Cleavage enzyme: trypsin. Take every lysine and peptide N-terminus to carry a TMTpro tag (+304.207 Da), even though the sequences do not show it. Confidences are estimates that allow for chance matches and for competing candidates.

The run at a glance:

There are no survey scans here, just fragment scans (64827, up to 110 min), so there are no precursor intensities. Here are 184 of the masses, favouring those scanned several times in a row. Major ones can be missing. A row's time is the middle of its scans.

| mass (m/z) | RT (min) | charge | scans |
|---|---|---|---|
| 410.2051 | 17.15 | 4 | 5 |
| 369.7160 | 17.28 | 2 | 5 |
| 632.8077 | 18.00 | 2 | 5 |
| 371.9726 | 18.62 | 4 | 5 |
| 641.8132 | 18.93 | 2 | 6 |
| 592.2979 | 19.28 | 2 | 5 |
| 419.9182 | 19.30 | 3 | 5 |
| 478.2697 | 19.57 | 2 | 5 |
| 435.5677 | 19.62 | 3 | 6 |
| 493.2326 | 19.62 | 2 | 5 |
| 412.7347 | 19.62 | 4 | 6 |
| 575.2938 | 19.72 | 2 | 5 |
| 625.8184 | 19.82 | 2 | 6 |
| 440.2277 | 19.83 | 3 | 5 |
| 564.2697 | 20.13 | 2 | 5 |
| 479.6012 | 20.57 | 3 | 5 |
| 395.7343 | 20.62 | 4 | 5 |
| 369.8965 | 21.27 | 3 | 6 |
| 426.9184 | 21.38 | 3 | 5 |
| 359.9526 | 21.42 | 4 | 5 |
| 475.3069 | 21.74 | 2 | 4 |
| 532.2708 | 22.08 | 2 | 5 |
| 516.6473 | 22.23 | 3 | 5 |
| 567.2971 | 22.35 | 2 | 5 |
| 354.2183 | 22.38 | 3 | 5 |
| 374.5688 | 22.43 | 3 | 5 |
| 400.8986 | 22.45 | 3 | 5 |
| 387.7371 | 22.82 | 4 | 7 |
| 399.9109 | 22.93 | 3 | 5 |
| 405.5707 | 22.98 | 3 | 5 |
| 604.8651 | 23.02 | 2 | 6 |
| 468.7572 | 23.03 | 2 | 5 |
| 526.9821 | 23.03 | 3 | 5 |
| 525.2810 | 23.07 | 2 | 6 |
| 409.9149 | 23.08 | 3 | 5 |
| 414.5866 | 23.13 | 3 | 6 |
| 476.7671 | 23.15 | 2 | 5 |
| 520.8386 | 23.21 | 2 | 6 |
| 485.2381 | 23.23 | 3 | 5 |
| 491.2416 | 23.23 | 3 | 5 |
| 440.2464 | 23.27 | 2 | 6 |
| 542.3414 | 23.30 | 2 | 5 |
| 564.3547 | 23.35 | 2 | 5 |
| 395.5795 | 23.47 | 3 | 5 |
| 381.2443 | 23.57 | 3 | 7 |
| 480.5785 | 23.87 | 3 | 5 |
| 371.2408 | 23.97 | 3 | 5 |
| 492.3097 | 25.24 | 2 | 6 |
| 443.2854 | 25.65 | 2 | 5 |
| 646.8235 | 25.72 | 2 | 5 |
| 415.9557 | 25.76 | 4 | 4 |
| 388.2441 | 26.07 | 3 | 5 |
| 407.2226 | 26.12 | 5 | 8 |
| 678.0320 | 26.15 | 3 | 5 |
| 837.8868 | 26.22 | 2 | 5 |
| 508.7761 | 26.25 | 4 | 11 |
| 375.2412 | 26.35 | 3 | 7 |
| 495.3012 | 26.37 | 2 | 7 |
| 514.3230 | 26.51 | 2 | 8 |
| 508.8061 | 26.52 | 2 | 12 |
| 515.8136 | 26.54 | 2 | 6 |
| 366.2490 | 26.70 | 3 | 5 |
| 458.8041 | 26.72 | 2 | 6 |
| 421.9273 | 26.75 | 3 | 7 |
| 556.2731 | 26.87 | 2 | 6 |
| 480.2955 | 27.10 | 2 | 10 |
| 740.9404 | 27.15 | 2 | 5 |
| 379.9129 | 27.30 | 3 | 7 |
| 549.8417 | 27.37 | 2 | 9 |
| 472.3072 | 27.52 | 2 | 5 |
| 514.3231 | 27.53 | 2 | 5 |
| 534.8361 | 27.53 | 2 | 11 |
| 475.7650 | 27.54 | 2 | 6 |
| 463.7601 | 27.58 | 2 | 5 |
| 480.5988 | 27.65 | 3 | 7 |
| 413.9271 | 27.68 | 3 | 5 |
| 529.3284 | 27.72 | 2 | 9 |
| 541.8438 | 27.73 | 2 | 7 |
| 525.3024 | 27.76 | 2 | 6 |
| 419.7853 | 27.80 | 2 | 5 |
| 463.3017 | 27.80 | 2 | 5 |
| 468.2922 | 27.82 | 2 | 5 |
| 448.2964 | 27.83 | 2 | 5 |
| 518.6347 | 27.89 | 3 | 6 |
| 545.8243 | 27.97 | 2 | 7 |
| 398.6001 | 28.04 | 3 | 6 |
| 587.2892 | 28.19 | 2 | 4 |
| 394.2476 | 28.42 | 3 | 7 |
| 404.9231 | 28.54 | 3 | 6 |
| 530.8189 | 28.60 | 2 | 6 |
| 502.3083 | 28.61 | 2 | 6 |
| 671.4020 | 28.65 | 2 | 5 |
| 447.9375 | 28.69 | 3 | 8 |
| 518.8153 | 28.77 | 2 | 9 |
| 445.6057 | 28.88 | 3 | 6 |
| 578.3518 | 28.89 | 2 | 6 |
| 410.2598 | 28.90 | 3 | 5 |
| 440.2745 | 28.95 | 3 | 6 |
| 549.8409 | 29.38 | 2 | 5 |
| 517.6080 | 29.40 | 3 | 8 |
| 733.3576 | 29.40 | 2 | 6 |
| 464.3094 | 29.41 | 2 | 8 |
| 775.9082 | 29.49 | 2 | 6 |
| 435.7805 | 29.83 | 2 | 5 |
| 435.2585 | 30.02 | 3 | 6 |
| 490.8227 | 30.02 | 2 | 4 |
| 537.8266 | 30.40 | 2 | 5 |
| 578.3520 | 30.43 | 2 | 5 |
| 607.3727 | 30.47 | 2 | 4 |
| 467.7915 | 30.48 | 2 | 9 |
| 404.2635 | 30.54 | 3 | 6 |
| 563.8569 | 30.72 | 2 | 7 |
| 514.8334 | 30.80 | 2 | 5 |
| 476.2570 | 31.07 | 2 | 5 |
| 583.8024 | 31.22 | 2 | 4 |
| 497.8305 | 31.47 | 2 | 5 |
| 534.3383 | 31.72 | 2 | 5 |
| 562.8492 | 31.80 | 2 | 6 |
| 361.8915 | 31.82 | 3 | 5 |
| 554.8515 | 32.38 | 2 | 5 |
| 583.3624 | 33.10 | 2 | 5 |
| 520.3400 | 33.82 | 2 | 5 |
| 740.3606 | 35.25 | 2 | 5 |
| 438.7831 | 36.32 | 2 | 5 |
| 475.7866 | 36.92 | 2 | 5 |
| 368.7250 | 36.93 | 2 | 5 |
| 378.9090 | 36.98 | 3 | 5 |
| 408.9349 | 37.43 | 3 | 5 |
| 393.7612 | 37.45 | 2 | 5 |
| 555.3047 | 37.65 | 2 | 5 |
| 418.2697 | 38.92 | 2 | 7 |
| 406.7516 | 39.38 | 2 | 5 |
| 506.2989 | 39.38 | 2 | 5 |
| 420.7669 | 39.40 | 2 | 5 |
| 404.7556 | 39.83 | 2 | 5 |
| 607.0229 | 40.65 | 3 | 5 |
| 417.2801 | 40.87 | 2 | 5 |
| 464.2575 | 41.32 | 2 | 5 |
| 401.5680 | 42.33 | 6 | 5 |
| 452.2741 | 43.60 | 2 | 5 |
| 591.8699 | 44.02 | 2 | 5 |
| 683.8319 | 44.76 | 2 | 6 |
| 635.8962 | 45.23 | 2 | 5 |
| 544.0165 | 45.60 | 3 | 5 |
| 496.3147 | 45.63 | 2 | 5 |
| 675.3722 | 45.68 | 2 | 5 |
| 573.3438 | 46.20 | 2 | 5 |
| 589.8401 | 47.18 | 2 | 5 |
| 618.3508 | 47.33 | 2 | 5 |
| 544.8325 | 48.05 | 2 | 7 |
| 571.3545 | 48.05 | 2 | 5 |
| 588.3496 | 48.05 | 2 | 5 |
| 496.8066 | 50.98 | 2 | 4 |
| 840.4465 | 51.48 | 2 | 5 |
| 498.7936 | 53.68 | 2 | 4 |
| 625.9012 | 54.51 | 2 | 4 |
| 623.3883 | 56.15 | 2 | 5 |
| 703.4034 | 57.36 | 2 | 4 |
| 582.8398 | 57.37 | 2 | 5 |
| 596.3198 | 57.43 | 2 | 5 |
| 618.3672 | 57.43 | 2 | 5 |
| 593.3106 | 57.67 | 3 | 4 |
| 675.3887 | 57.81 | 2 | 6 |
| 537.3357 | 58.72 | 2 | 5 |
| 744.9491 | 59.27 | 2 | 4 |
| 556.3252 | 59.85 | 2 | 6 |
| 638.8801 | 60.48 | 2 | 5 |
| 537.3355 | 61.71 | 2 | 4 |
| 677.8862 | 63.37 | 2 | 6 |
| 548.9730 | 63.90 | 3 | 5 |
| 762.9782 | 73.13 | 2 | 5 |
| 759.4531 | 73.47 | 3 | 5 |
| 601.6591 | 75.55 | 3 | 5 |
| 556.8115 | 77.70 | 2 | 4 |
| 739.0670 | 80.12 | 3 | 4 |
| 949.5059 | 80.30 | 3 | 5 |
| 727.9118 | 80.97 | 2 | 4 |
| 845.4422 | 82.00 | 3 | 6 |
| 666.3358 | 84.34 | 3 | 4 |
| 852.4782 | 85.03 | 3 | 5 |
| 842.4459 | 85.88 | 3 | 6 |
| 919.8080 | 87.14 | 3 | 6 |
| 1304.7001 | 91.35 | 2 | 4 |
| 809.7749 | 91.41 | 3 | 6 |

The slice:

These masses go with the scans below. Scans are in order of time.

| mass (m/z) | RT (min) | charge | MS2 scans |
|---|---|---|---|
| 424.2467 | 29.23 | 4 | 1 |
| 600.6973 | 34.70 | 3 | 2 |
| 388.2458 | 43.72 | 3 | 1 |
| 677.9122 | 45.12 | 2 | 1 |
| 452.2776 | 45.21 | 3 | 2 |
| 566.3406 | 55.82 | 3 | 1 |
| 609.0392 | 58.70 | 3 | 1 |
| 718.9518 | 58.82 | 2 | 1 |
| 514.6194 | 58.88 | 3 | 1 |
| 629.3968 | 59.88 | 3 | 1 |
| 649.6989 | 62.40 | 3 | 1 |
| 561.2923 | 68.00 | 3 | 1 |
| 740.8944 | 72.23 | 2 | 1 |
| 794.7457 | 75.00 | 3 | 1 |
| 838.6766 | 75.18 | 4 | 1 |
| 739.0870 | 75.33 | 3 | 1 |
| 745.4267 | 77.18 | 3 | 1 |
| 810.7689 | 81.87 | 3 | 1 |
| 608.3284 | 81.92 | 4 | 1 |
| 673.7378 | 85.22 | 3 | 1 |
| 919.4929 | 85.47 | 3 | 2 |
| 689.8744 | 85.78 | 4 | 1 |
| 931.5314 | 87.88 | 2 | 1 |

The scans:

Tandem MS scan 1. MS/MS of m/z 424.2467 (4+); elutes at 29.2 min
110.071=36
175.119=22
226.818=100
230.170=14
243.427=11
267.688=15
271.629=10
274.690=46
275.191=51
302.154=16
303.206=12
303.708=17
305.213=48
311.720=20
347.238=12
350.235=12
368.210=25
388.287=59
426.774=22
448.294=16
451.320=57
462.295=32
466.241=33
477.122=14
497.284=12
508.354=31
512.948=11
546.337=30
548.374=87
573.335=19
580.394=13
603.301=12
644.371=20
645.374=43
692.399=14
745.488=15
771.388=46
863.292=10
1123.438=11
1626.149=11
Peptide candidates:
- DKAPAHYQR (99%)
What each peak is: 175.119 is y1, 466.241 is y3, 603.301 is y4, 302.154 is y4++, 771.388 is y6, 426.774 is b2++, 462.295 is b3++, 546.337 is b5++, 110.071 is immonium H, 305.213 is cleaved tag

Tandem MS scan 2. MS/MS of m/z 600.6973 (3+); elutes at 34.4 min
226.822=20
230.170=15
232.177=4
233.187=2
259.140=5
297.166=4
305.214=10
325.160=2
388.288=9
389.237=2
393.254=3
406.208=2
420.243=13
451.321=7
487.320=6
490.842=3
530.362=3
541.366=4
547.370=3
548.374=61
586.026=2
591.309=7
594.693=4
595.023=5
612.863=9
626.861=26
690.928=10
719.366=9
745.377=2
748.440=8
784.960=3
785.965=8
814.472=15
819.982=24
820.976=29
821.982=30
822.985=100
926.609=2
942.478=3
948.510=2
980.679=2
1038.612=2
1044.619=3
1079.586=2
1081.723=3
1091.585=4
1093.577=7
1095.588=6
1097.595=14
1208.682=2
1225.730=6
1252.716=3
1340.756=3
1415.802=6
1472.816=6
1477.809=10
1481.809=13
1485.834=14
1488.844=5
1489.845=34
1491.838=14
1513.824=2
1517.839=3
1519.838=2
Peptide candidates:
- N[+0.9840]GNQTKPK (99%)
What each peak is: 451.321 is y1, 548.374 is y2, 980.679 is y3, 490.842 is y3++, 1081.723 is y4, 541.366 is y4++, 690.928 is y7++, 420.243 is b1, 591.309 is b3, 719.366 is b4, 1252.716 is b6, 626.861 is b6++, 530.362 is y2-H2O, 594.693 is prec-H2O+++, 595.023 is prec-NH3+++, 305.214 is cleaved tag

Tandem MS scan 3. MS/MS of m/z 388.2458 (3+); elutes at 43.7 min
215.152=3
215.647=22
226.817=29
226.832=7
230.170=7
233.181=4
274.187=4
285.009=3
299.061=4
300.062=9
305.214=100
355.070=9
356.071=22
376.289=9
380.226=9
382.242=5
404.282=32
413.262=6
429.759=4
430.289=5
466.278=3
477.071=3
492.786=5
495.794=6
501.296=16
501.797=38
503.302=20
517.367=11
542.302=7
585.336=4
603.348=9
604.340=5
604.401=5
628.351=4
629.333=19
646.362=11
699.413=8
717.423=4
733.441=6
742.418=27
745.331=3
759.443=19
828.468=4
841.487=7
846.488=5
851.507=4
Peptide candidates:
- VLSEVRR (85%)
What each peak is: 430.289 is y3, 215.647 is y3++, 646.362 is y5, 759.443 is y6, 380.226 is y6++, 404.282 is b1, 517.367 is b2, 604.401 is b3, 733.441 is b4, 413.262 is y3-NH3, 542.302 is y4-NH3, 628.351 is y5-H2O, 629.333 is y5-NH3, 742.418 is y6-NH3, 376.289 is a1, 382.242 is prec-H2O+++, 305.214 is cleaved tag

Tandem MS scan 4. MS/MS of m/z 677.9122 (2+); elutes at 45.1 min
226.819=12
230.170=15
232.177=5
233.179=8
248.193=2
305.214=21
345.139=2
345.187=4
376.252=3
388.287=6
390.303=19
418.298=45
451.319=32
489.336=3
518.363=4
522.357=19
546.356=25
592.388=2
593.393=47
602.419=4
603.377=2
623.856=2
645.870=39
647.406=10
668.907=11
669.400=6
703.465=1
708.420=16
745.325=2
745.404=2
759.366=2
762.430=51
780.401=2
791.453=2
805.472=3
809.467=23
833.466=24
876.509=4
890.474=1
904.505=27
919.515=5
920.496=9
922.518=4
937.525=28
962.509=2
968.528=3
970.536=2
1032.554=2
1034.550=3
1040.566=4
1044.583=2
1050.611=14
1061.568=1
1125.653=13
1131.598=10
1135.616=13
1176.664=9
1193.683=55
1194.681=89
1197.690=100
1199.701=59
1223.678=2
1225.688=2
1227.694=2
Peptide candidates:
- LQTDAAK (99%)
What each peak is: 451.319 is y1, 522.357 is y2, 593.393 is y3, 708.420 is y4, 809.467 is y5, 937.525 is y6, 418.298 is b1, 546.356 is b2, 647.406 is b3, 762.430 is b4, 833.466 is b5, 904.505 is b6, 791.453 is y5-H2O, 919.515 is y6-H2O, 920.496 is y6-NH3, 745.404 is b4-NH3, 390.303 is a1, 518.363 is a2, 805.472 is a5, 876.509 is a6, 668.907 is prec-H2O++, 669.400 is prec-NH3++, 345.139 is int(QTD), 305.214 is cleaved tag

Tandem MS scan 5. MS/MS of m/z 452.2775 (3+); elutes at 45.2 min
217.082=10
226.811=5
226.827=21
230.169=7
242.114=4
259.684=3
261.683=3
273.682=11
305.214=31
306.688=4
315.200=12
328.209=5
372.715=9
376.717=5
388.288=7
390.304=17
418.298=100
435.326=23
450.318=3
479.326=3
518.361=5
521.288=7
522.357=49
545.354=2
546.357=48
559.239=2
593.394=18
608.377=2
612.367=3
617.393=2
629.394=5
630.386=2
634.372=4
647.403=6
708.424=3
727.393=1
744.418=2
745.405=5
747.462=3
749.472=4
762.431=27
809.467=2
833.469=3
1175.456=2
Same neutral mass as scan 4, in a different charge state and at about the same time. Shared peaks include scan 4's b2, b3, b4, b5, y2, y3, y4 and y5.
Peptide candidates:
- LQTDAAK (99%)
What each peak is: 522.357 is y2, 261.683 is y2++, 593.394 is y3, 708.424 is y4, 809.467 is y5, 418.298 is b1, 546.357 is b2, 647.403 is b3, 762.431 is b4, 833.469 is b5, 629.394 is b3-H2O, 744.418 is b4-H2O, 745.405 is b4-NH3, 390.304 is a1, 518.361 is a2, 217.082 is int(TD), 305.214 is cleaved tag

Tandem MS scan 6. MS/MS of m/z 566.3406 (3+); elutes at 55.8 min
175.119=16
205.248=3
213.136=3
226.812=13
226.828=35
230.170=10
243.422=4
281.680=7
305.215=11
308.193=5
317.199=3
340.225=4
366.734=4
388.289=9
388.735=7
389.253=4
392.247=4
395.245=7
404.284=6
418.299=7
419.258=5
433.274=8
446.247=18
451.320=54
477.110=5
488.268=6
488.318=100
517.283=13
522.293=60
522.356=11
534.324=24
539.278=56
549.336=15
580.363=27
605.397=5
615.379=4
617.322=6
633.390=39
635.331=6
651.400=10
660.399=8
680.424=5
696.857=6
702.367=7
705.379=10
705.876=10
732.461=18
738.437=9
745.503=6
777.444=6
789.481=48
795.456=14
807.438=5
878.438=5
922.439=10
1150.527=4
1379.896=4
Peptide candidates:
- QTVVGIGSAEK (99%)
What each peak is: 451.320 is y1, 580.363 is y2, 651.400 is y3, 738.437 is y4, 795.456 is y5, 433.274 is b1, 534.324 is b2, 633.390 is b3, 732.461 is b4, 789.481 is b5, 281.680 is y2-H2O++, 317.199 is y3-H2O++, 777.444 is y5-H2O, 615.379 is b3-H2O, 605.397 is a3, 305.215 is cleaved tag

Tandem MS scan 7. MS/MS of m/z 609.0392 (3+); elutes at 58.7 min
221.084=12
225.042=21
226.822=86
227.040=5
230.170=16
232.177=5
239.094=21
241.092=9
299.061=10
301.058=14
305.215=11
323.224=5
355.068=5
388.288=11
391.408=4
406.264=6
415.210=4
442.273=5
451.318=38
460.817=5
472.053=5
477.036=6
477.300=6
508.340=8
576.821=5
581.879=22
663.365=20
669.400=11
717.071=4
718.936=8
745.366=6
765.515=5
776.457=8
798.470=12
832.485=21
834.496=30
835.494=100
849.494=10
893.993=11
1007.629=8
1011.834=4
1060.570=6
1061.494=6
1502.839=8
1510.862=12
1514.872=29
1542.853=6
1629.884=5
Peptide candidates:
- TAADIEKVTIR (90%)
What each peak is: 460.817 is y5++, 581.879 is y7++, 406.264 is b1, 477.300 is b2, 663.365 is b4, 669.400 is b7++, 718.936 is b8++, 305.215 is cleaved tag

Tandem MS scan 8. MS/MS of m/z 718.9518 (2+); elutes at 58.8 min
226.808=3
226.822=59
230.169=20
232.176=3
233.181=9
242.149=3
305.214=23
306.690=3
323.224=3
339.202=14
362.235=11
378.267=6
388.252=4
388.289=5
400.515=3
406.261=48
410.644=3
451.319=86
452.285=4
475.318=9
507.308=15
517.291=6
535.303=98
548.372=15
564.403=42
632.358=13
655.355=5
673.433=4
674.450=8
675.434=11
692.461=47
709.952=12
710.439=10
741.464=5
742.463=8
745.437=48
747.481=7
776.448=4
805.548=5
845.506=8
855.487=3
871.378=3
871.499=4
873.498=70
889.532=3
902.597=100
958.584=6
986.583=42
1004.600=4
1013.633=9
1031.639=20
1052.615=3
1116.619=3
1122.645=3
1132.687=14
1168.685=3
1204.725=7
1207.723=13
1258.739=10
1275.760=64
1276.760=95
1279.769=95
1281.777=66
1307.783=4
Peptide candidates:
- TEPIQIK (99%)
What each peak is: 451.319 is y1, 564.403 is y2, 692.461 is y3, 805.548 is y4, 902.597 is y5, 1031.639 is y6, 406.261 is b1, 535.303 is b2, 632.358 is b3, 745.437 is b4, 873.498 is b5, 986.583 is b6, 674.450 is y3-H2O, 675.434 is y3-NH3, 1013.633 is y6-H2O, 517.291 is b2-H2O, 855.487 is b5-H2O, 378.267 is a1, 507.308 is a2, 845.506 is a5, 958.584 is a6, 709.952 is prec-H2O++, 710.439 is prec-NH3++, 242.149 is int(IQ), 339.202 is int(PIQ), 452.285 is int(PIQI), 305.214 is cleaved tag

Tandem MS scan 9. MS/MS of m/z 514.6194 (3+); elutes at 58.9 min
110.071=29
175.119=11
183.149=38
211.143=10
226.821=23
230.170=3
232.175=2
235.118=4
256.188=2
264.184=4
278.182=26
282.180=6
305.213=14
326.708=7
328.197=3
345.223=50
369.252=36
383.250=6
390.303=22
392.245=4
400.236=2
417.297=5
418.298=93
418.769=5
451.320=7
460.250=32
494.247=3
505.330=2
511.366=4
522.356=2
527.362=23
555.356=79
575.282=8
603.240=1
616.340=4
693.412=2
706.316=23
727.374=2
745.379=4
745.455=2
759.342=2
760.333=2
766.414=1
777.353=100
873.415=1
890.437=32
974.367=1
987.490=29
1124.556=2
Peptide candidates:
- IHPIAMDDGLR (99%)
What each peak is: 175.119 is y1, 345.223 is y3, 460.250 is y4, 575.282 is y5, 706.316 is y6, 777.353 is y7, 890.437 is y8, 987.490 is y9, 494.247 is y9++, 1124.556 is y10, 418.298 is b1, 555.356 is b2, 278.182 is b2++, 326.708 is b3++, 383.250 is b4++, 418.769 is b5++, 328.197 is y3-NH3, 759.342 is y7-H2O, 760.333 is y7-NH3, 873.415 is y8-NH3, 390.303 is a1, 527.362 is a2, 183.149 is int(PI-CO), 211.143 is int(PI), 235.118 is int(HP), 282.180 is int(PIA), 110.071 is immonium H, 305.213 is cleaved tag

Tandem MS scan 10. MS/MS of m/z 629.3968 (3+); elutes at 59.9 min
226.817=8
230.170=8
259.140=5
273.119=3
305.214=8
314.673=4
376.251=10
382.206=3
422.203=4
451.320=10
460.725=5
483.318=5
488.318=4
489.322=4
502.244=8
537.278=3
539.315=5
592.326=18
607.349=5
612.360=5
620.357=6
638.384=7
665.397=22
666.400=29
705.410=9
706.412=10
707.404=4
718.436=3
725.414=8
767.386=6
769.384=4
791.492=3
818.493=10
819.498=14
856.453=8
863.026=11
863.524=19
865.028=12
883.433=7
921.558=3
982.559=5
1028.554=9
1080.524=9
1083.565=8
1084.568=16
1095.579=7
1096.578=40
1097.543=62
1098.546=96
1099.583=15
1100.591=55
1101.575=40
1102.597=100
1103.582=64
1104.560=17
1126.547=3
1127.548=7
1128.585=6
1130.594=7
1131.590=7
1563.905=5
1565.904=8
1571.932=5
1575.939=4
Peptide candidates:
- LKDEEVLK (40%)
- LKDEEVIK (40%)
Leucine and isoleucine cannot be told apart here.
What each peak is, assuming the first: 451.320 is y1, 921.558 is y5, 483.318 is b3++, 612.360 is b5++, 718.436 is b7++, 305.214 is cleaved tag
Probable second peptide in the scan: AYVSMIDR, 2+, precursor 629.84. Ions: 539.315 is b2, 638.384 is b3, 725.414 is b4, 856.453 is b5, 883.433 is y7, 1084.568 is b7

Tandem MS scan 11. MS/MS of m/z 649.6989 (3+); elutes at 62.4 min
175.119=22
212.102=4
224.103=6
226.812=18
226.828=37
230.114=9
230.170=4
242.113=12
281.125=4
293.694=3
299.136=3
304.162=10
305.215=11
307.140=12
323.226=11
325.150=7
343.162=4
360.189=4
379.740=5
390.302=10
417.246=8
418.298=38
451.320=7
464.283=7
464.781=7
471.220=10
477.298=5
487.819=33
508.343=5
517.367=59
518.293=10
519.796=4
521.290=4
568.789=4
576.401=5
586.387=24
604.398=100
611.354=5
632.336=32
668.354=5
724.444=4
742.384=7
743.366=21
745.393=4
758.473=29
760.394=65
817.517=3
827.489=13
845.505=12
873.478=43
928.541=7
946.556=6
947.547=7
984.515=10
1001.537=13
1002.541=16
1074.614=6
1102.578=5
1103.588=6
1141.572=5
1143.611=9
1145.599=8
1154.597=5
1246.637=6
Peptide candidates:
- LVSPGSTQIQNTIER (99%)
What each peak is: 175.119 is y1, 304.162 is y2, 417.246 is y3, 518.293 is y4, 632.336 is y5, 760.394 is y6, 873.478 is y7, 1001.537 is y8, 1102.578 is y9, 1246.637 is y11, 418.298 is b1, 517.367 is b2, 604.398 is b3, 758.473 is b5, 845.505 is b6, 946.556 is b7, 1074.614 is b8, 742.384 is y6-H2O, 743.366 is y6-NH3, 984.515 is y8-NH3, 586.387 is b3-H2O, 827.489 is b6-H2O, 928.541 is b7-H2O, 390.302 is a1, 576.401 is a3, 212.102 is int(TQ-H2O), 224.103 is int(SPG-H2O), 230.114 is int(TQ), 242.113 is int(SPG), 343.162 is int(PGST), 471.220 is int(PGSTQ), 305.215 is cleaved tag, 1002.541 is y8 13C, 1103.588 is y9 13C

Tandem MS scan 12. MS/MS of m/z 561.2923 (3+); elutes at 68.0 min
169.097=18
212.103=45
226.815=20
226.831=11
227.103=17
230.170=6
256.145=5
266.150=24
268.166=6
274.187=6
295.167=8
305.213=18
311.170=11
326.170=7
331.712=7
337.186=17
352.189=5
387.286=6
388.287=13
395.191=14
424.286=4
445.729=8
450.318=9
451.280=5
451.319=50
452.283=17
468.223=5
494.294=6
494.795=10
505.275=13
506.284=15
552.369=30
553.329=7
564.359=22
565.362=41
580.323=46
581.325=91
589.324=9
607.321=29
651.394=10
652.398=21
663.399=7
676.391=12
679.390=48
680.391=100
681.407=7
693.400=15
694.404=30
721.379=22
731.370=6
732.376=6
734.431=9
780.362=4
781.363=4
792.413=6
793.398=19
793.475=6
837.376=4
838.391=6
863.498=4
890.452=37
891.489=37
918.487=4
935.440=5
Peptide candidates:
- GSGTNAPWGFEVR (90%)
What each peak is: 274.187 is y2, 607.321 is y5, 793.398 is y6, 890.452 is y7, 445.729 is y7++, 506.284 is b3, 721.379 is b5, 792.413 is b6, 589.324 is b4-H2O, 305.213 is cleaved tag
Probable second peptide in the scan: FEVPNVENK, 3+, precursor 561.99. Ions: 451.319 is y1, 565.362 is y2, 581.325 is b2, 680.391 is b3, 694.404 is y3, 793.475 is y4, 891.489 is b5

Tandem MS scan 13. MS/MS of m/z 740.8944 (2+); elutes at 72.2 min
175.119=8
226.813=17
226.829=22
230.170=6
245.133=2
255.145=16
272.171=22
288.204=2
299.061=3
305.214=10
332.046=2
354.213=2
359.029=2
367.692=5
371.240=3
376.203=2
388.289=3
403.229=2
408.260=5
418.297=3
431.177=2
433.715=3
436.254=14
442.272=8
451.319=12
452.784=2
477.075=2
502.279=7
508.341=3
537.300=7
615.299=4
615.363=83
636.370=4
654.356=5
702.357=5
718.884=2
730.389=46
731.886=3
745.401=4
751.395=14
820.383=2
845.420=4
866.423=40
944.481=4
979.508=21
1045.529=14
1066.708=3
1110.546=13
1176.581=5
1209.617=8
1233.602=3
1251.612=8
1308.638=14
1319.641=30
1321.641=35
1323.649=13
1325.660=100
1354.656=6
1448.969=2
Peptide candidates:
- MTVDDIMVPR (99%)
What each peak is: 175.119 is y1, 272.171 is y2, 371.240 is y3, 502.279 is y4, 615.363 is y5, 730.389 is y6, 845.420 is y7, 944.481 is y8, 1045.529 is y9, 436.254 is b1, 537.300 is b2, 636.370 is b3, 751.395 is b4, 866.423 is b5, 979.508 is b6, 1110.546 is b7, 1209.617 is b8, 255.145 is y2-NH3, 354.213 is y3-NH3, 408.260 is a1, 731.886 is prec-H2O++, 245.133 is int(IM), 431.177 is int(TVDD), 305.214 is cleaved tag

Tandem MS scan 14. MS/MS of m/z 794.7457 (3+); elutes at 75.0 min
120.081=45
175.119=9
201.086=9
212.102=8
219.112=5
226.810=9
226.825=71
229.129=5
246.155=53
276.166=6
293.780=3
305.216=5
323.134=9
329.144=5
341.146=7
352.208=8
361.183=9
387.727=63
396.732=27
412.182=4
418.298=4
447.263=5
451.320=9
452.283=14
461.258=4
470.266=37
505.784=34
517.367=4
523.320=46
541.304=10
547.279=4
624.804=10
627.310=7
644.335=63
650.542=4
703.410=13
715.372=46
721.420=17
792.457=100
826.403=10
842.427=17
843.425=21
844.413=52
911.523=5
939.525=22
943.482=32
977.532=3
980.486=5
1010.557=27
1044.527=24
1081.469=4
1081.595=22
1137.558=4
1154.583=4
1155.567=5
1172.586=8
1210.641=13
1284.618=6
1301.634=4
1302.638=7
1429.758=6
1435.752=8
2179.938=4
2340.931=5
Peptide candidates:
- FAPTAFAAEQTVEAPSVDAR (99%)
What each peak is: 175.119 is y1, 246.155 is y2, 361.183 is y3, 547.279 is y5, 644.335 is y6, 715.372 is y7, 844.413 is y8, 943.482 is y9, 1044.527 is y10, 1172.586 is y11, 1301.634 is y12, 452.283 is b1, 523.320 is b2, 721.420 is b4, 792.457 is b5, 939.525 is b6, 1010.557 is b7, 1081.595 is b8, 1210.641 is b9, 229.129 is y2-NH3, 627.310 is y6-NH3, 826.403 is y8-H2O, 1154.583 is y11-H2O, 1155.567 is y11-NH3, 703.410 is b4-H2O, 911.523 is a6, 201.086 is int(AE), 219.112 is int(AF), 329.144 is int(AEQ), 120.081 is immonium F, 305.216 is cleaved tag

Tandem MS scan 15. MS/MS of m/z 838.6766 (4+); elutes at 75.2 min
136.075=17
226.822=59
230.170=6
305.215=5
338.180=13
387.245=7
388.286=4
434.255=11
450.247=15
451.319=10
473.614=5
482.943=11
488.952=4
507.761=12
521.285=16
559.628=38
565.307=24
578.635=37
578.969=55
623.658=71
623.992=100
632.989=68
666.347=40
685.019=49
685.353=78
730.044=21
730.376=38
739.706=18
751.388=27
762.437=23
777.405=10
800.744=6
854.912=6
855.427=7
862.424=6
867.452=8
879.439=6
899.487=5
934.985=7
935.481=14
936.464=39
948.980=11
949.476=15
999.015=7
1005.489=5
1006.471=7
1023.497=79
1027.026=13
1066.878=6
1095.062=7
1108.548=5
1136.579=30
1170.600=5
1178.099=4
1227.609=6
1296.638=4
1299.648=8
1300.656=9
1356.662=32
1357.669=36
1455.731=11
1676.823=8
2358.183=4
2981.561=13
Peptide candidates:
- ENTLHDKDDGYVGYLSGQWNIYR (99%)
What each peak is: 338.180 is y2, 565.307 is y4, 751.388 is y5, 879.439 is y6, 936.464 is y7, 1023.497 is y8, 1136.579 is y9, 1299.648 is y10, 1356.662 is y11, 1455.731 is y12, 434.255 is b1, 762.437 is b4, 899.487 is b5, 450.247 is b5++, 507.761 is b6++, 482.943 is b7+++, 521.285 is b8+++, 559.628 is b9+++, 867.452 is b10++, 578.635 is b10+++, 948.980 is b11++, 632.989 is b11+++, 1027.026 is b13++, 685.019 is b13+++, 1108.548 is b14++, 862.424 is y6-NH3, 1005.489 is y8-H2O, 1006.471 is y8-NH3, 136.075 is immonium Y, 305.215 is cleaved tag, 578.969 is b10+++ 13C, 685.353 is b13+++ 13C, 949.476 is b11++ 13C, 1300.656 is y10 13C, 1357.669 is y11 13C

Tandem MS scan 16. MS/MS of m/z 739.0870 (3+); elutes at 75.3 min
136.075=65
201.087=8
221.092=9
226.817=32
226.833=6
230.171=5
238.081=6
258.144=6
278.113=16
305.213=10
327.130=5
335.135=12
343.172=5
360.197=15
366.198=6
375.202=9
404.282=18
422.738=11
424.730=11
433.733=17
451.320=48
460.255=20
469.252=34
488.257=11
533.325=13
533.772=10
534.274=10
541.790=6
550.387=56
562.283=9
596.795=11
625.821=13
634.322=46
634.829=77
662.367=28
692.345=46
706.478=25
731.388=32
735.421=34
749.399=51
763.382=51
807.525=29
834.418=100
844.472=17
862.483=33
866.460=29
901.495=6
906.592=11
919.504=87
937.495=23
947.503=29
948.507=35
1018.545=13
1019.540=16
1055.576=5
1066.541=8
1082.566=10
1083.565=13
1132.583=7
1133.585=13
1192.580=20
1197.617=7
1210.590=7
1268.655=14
Peptide candidates:
- TLDTMAEGSVVTGVVK (99%)
What each peak is: 451.320 is y1, 550.387 is y2, 706.478 is y4, 807.525 is y5, 906.592 is y6, 735.421 is b4, 866.460 is b5, 937.495 is b6, 1066.541 is b7, 1210.590 is b9, 1192.580 is b9-H2O, 258.144 is int(VTG), 305.213 is cleaved tag

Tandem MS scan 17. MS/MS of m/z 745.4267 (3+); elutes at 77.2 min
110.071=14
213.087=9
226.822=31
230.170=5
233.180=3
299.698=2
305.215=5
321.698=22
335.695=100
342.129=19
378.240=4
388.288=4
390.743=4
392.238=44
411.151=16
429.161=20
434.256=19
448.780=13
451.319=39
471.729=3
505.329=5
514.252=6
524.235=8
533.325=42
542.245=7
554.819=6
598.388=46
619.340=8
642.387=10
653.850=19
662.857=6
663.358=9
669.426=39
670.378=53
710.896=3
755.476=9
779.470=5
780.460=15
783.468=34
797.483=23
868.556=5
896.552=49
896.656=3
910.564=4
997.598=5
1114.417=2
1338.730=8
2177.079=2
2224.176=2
Peptide candidates:
- EVHLLPDESIQAFK (99%)
What each peak is: 451.319 is y1, 598.388 is y2, 299.698 is y2++, 669.426 is y3, 797.483 is y4, 910.564 is y5, 997.598 is y6, 1338.730 is y9, 434.256 is b1, 533.325 is b2, 670.378 is b3, 335.695 is b3++, 783.468 is b4, 392.238 is b4++, 896.552 is b5, 448.780 is b5++, 554.819 is b7++, 619.340 is b8++, 662.857 is b9++, 779.470 is y4-H2O, 780.460 is y4-NH3, 653.850 is b9-H2O++, 505.329 is a2, 642.387 is a3, 755.476 is a4, 868.556 is a5, 213.087 is int(PD), 342.129 is int(PDE), 429.161 is int(PDES), 542.245 is int(PDESI), 110.071 is immonium H, 305.215 is cleaved tag, 663.358 is b9++ 13C

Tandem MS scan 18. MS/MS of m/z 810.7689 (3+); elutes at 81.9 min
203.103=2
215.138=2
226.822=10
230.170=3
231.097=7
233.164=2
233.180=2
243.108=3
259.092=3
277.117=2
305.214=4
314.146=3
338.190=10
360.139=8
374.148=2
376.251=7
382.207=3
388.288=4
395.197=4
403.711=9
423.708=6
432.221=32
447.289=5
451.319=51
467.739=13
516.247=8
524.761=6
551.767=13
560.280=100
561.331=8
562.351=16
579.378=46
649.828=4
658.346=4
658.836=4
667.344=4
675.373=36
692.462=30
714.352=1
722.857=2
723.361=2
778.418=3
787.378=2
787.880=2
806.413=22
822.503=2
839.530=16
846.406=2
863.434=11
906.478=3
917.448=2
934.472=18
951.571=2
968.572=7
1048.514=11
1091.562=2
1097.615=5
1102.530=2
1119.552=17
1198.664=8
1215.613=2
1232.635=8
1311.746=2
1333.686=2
Peptide candidates:
- AANNMGANALTEEFLQK (65%)
- AANNMGANAITEEFLQK (35%)
Leucine and isoleucine cannot be told apart here.
What each peak is, assuming the first: 451.319 is y1, 579.378 is y2, 692.462 is y3, 839.530 is y4, 968.572 is y5, 1097.615 is y6, 1198.664 is y7, 1311.746 is y8, 376.251 is b1, 447.289 is b2, 561.331 is b3, 675.373 is b4, 806.413 is b5, 863.434 is b6, 934.472 is b7, 1048.514 is b8, 1119.552 is b9, 1232.635 is b10, 1333.686 is b11, 562.351 is y2-NH3, 822.503 is y4-NH3, 658.346 is b4-NH3, 846.406 is b6-NH3, 917.448 is b7-NH3, 1102.530 is b9-NH3, 1215.613 is b10-NH3, 778.418 is a5, 906.478 is a7, 1091.562 is a9, 203.103 is int(TE-CO), 215.138 is int(LT), 231.097 is int(TE), 243.108 is int(GAN), 259.092 is int(EE), 277.117 is int(EF), 314.146 is int(GANA), 360.139 is int(TEE), 374.148 is int(NMGA), 305.214 is cleaved tag

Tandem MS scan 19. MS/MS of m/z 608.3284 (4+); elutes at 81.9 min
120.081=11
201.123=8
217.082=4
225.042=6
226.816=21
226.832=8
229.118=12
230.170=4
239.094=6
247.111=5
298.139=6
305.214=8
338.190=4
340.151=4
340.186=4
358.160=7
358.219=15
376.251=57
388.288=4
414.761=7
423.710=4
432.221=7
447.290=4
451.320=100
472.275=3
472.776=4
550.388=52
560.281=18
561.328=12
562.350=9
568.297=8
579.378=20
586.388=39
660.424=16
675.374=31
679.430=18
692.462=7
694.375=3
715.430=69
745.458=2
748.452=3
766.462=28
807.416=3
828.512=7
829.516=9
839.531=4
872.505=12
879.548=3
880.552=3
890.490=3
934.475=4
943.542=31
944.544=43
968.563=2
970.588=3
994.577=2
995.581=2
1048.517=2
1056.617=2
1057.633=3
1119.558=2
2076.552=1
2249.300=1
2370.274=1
Peptide candidates:
- AANNMGANALTEEFLQK (65%)
- AANNMGANAITEEFLQK (35%)
Leucine and isoleucine cannot be told apart here.
What each peak is, assuming the first: 451.320 is y1, 579.378 is y2, 692.462 is y3, 839.531 is y4, 376.251 is b1, 447.290 is b2, 561.328 is b3, 675.374 is b4, 934.475 is b7, 1048.517 is b8, 1119.558 is b9, 562.350 is y2-NH3, 120.081 is immonium F, 305.214 is cleaved tag

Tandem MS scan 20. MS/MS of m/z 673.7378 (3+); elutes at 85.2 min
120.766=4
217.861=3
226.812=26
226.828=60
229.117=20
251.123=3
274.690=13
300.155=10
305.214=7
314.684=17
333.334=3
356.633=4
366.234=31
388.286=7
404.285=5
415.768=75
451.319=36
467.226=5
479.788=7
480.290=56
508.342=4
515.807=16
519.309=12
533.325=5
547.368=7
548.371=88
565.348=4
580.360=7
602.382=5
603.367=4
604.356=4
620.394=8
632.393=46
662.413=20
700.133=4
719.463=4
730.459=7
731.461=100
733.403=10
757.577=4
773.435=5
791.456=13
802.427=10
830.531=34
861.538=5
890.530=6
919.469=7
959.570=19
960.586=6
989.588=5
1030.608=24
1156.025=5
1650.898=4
Peptide candidates:
- VDIVVEAVVENPK (99%)
What each peak is: 451.319 is y1, 548.371 is y2, 274.690 is y2++, 662.413 is y3, 791.456 is y4, 890.530 is y5, 989.588 is y6, 404.285 is b1, 519.309 is b2, 632.393 is b3, 731.461 is b4, 830.531 is b5, 959.570 is b6, 1030.608 is b7, 229.117 is int(DI), 300.155 is int(VEA), 305.214 is cleaved tag

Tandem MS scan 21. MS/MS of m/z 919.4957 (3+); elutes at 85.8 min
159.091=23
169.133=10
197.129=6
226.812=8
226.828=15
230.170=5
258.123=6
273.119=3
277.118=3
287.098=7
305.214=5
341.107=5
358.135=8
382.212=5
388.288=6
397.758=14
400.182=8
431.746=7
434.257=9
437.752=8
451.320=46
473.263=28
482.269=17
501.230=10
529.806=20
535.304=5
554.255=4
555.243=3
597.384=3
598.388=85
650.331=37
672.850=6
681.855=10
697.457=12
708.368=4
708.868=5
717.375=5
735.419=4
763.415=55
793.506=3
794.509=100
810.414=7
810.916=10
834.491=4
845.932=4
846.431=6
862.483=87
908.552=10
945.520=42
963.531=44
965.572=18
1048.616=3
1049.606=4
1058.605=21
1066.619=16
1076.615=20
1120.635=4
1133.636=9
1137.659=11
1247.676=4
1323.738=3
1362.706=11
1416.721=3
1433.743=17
Peptide candidates:
- ETDLVTIGNDAWATGNPVFK (99%)
What each peak is: 451.320 is y1, 598.388 is y2, 697.457 is y3, 794.509 is y4, 397.758 is y4++, 908.552 is y5, 965.572 is y6, 1066.619 is y7, 1137.659 is y8, 1323.738 is y9, 434.257 is b1, 535.304 is b2, 650.331 is b3, 763.415 is b4, 862.483 is b5, 963.531 is b6, 1076.615 is b7, 1133.636 is b8, 1247.676 is b9, 1362.706 is b10, 1433.743 is b11, 1048.616 is y7-H2O, 1120.635 is y8-NH3, 945.520 is b6-H2O, 1058.605 is b7-H2O, 1416.721 is b11-NH3, 735.419 is a4, 834.491 is a5, 169.133 is int(PV-CO), 197.129 is int(PV), 258.123 is int(AW), 273.119 is int(TGN), 287.098 is int(GND), 358.135 is int(GNDA), 400.182 is int(IGND), 159.091 is immonium W, 305.214 is cleaved tag

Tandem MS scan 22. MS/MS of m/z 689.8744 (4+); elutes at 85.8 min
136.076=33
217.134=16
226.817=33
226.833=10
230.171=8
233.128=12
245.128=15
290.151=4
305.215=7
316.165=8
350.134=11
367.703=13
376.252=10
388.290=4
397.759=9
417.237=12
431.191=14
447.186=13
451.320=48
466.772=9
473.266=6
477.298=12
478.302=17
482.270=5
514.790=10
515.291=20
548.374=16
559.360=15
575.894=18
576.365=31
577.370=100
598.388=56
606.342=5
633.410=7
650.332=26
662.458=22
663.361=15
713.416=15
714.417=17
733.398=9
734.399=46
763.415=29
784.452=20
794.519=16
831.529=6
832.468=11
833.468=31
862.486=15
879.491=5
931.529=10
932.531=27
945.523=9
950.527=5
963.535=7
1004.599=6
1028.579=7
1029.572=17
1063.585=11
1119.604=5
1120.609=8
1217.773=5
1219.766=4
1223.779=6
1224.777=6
Same neutral mass as scan 21, at another charge and at about the same time. The peaks in common include scan 21's b3, b4, b5, b6, y1, y2, y4 and y4++.
Peptide candidates:
- ETDLVTIGNDAWATGNPVFK (90%)
What each peak is: 451.320 is y1, 598.388 is y2, 794.519 is y4, 397.759 is y4++, 650.332 is b3, 763.415 is b4, 862.486 is b5, 963.535 is b6, 945.523 is b6-H2O, 305.215 is cleaved tag

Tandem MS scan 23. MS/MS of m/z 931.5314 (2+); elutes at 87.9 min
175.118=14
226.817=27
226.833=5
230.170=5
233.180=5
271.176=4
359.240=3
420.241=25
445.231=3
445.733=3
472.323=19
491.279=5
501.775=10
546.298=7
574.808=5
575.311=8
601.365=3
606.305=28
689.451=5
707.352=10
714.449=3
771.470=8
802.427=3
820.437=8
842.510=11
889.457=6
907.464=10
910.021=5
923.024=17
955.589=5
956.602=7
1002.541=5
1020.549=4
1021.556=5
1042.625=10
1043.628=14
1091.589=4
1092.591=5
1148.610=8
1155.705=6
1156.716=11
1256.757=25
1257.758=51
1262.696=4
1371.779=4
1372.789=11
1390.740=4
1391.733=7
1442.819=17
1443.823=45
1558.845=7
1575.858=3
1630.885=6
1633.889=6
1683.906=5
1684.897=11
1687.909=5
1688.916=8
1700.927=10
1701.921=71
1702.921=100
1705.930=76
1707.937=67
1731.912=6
Peptide candidates:
- DADTLSLAGIELAIR (99%)
What each peak is: 175.118 is y1, 359.240 is y3, 472.323 is y4, 601.365 is y5, 714.449 is y6, 771.470 is y7, 842.510 is y8, 955.589 is y9, 1042.625 is y10, 1155.705 is y11, 1256.757 is y12, 1371.779 is y13, 1442.819 is y14, 420.241 is b1, 491.279 is b2, 606.305 is b3, 707.352 is b4, 820.437 is b5, 907.464 is b6, 1020.549 is b7, 1091.589 is b8, 1148.610 is b9, 1390.740 is b11, 271.176 is y2-NH3, 802.427 is b5-H2O, 889.457 is b6-H2O, 1002.541 is b7-H2O, 923.024 is prec-NH3++, 1021.556 is b7 13C, 1092.591 is b8 13C

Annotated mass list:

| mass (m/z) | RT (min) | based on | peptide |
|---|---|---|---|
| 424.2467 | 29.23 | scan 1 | DKAPAHYQR |
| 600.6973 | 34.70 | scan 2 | N[+0.9840]GNQTKPK |
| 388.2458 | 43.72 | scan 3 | VLSEVRR |
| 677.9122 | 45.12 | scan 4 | LQTDAAK |
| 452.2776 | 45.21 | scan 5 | LQTDAAK |
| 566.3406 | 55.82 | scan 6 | QTVVGIGSAEK |
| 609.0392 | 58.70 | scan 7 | TAADIEKVTIR |
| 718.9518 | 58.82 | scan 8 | TEPIQIK |
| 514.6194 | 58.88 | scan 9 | IHPIAMDDGLR |
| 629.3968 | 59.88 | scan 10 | LKDEEVLK (only a guess) |
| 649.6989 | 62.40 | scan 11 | LVSPGSTQIQNTIER |
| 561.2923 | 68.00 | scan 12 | GSGTNAPWGFEVR |
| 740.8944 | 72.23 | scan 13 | MTVDDIMVPR |
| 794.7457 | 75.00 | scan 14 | FAPTAFAAEQTVEAPSVDAR |
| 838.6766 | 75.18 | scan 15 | ENTLHDKDDGYVGYLSGQWNIYR |
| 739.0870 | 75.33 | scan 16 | TLDTMAEGSVVTGVVK |
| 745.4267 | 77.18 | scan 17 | EVHLLPDESIQAFK |
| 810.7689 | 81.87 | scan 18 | AANNMGANALTEEFLQK (I or L uncertain) |
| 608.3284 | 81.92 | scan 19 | AANNMGANALTEEFLQK (I or L uncertain) |
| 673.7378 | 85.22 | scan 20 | VDIVVEAVVENPK |
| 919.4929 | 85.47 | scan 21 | ETDLVTIGNDAWATGNPVFK |
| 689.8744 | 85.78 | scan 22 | ETDLVTIGNDAWATGNPVFK |
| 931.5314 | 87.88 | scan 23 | DADTLSLAGIELAIR |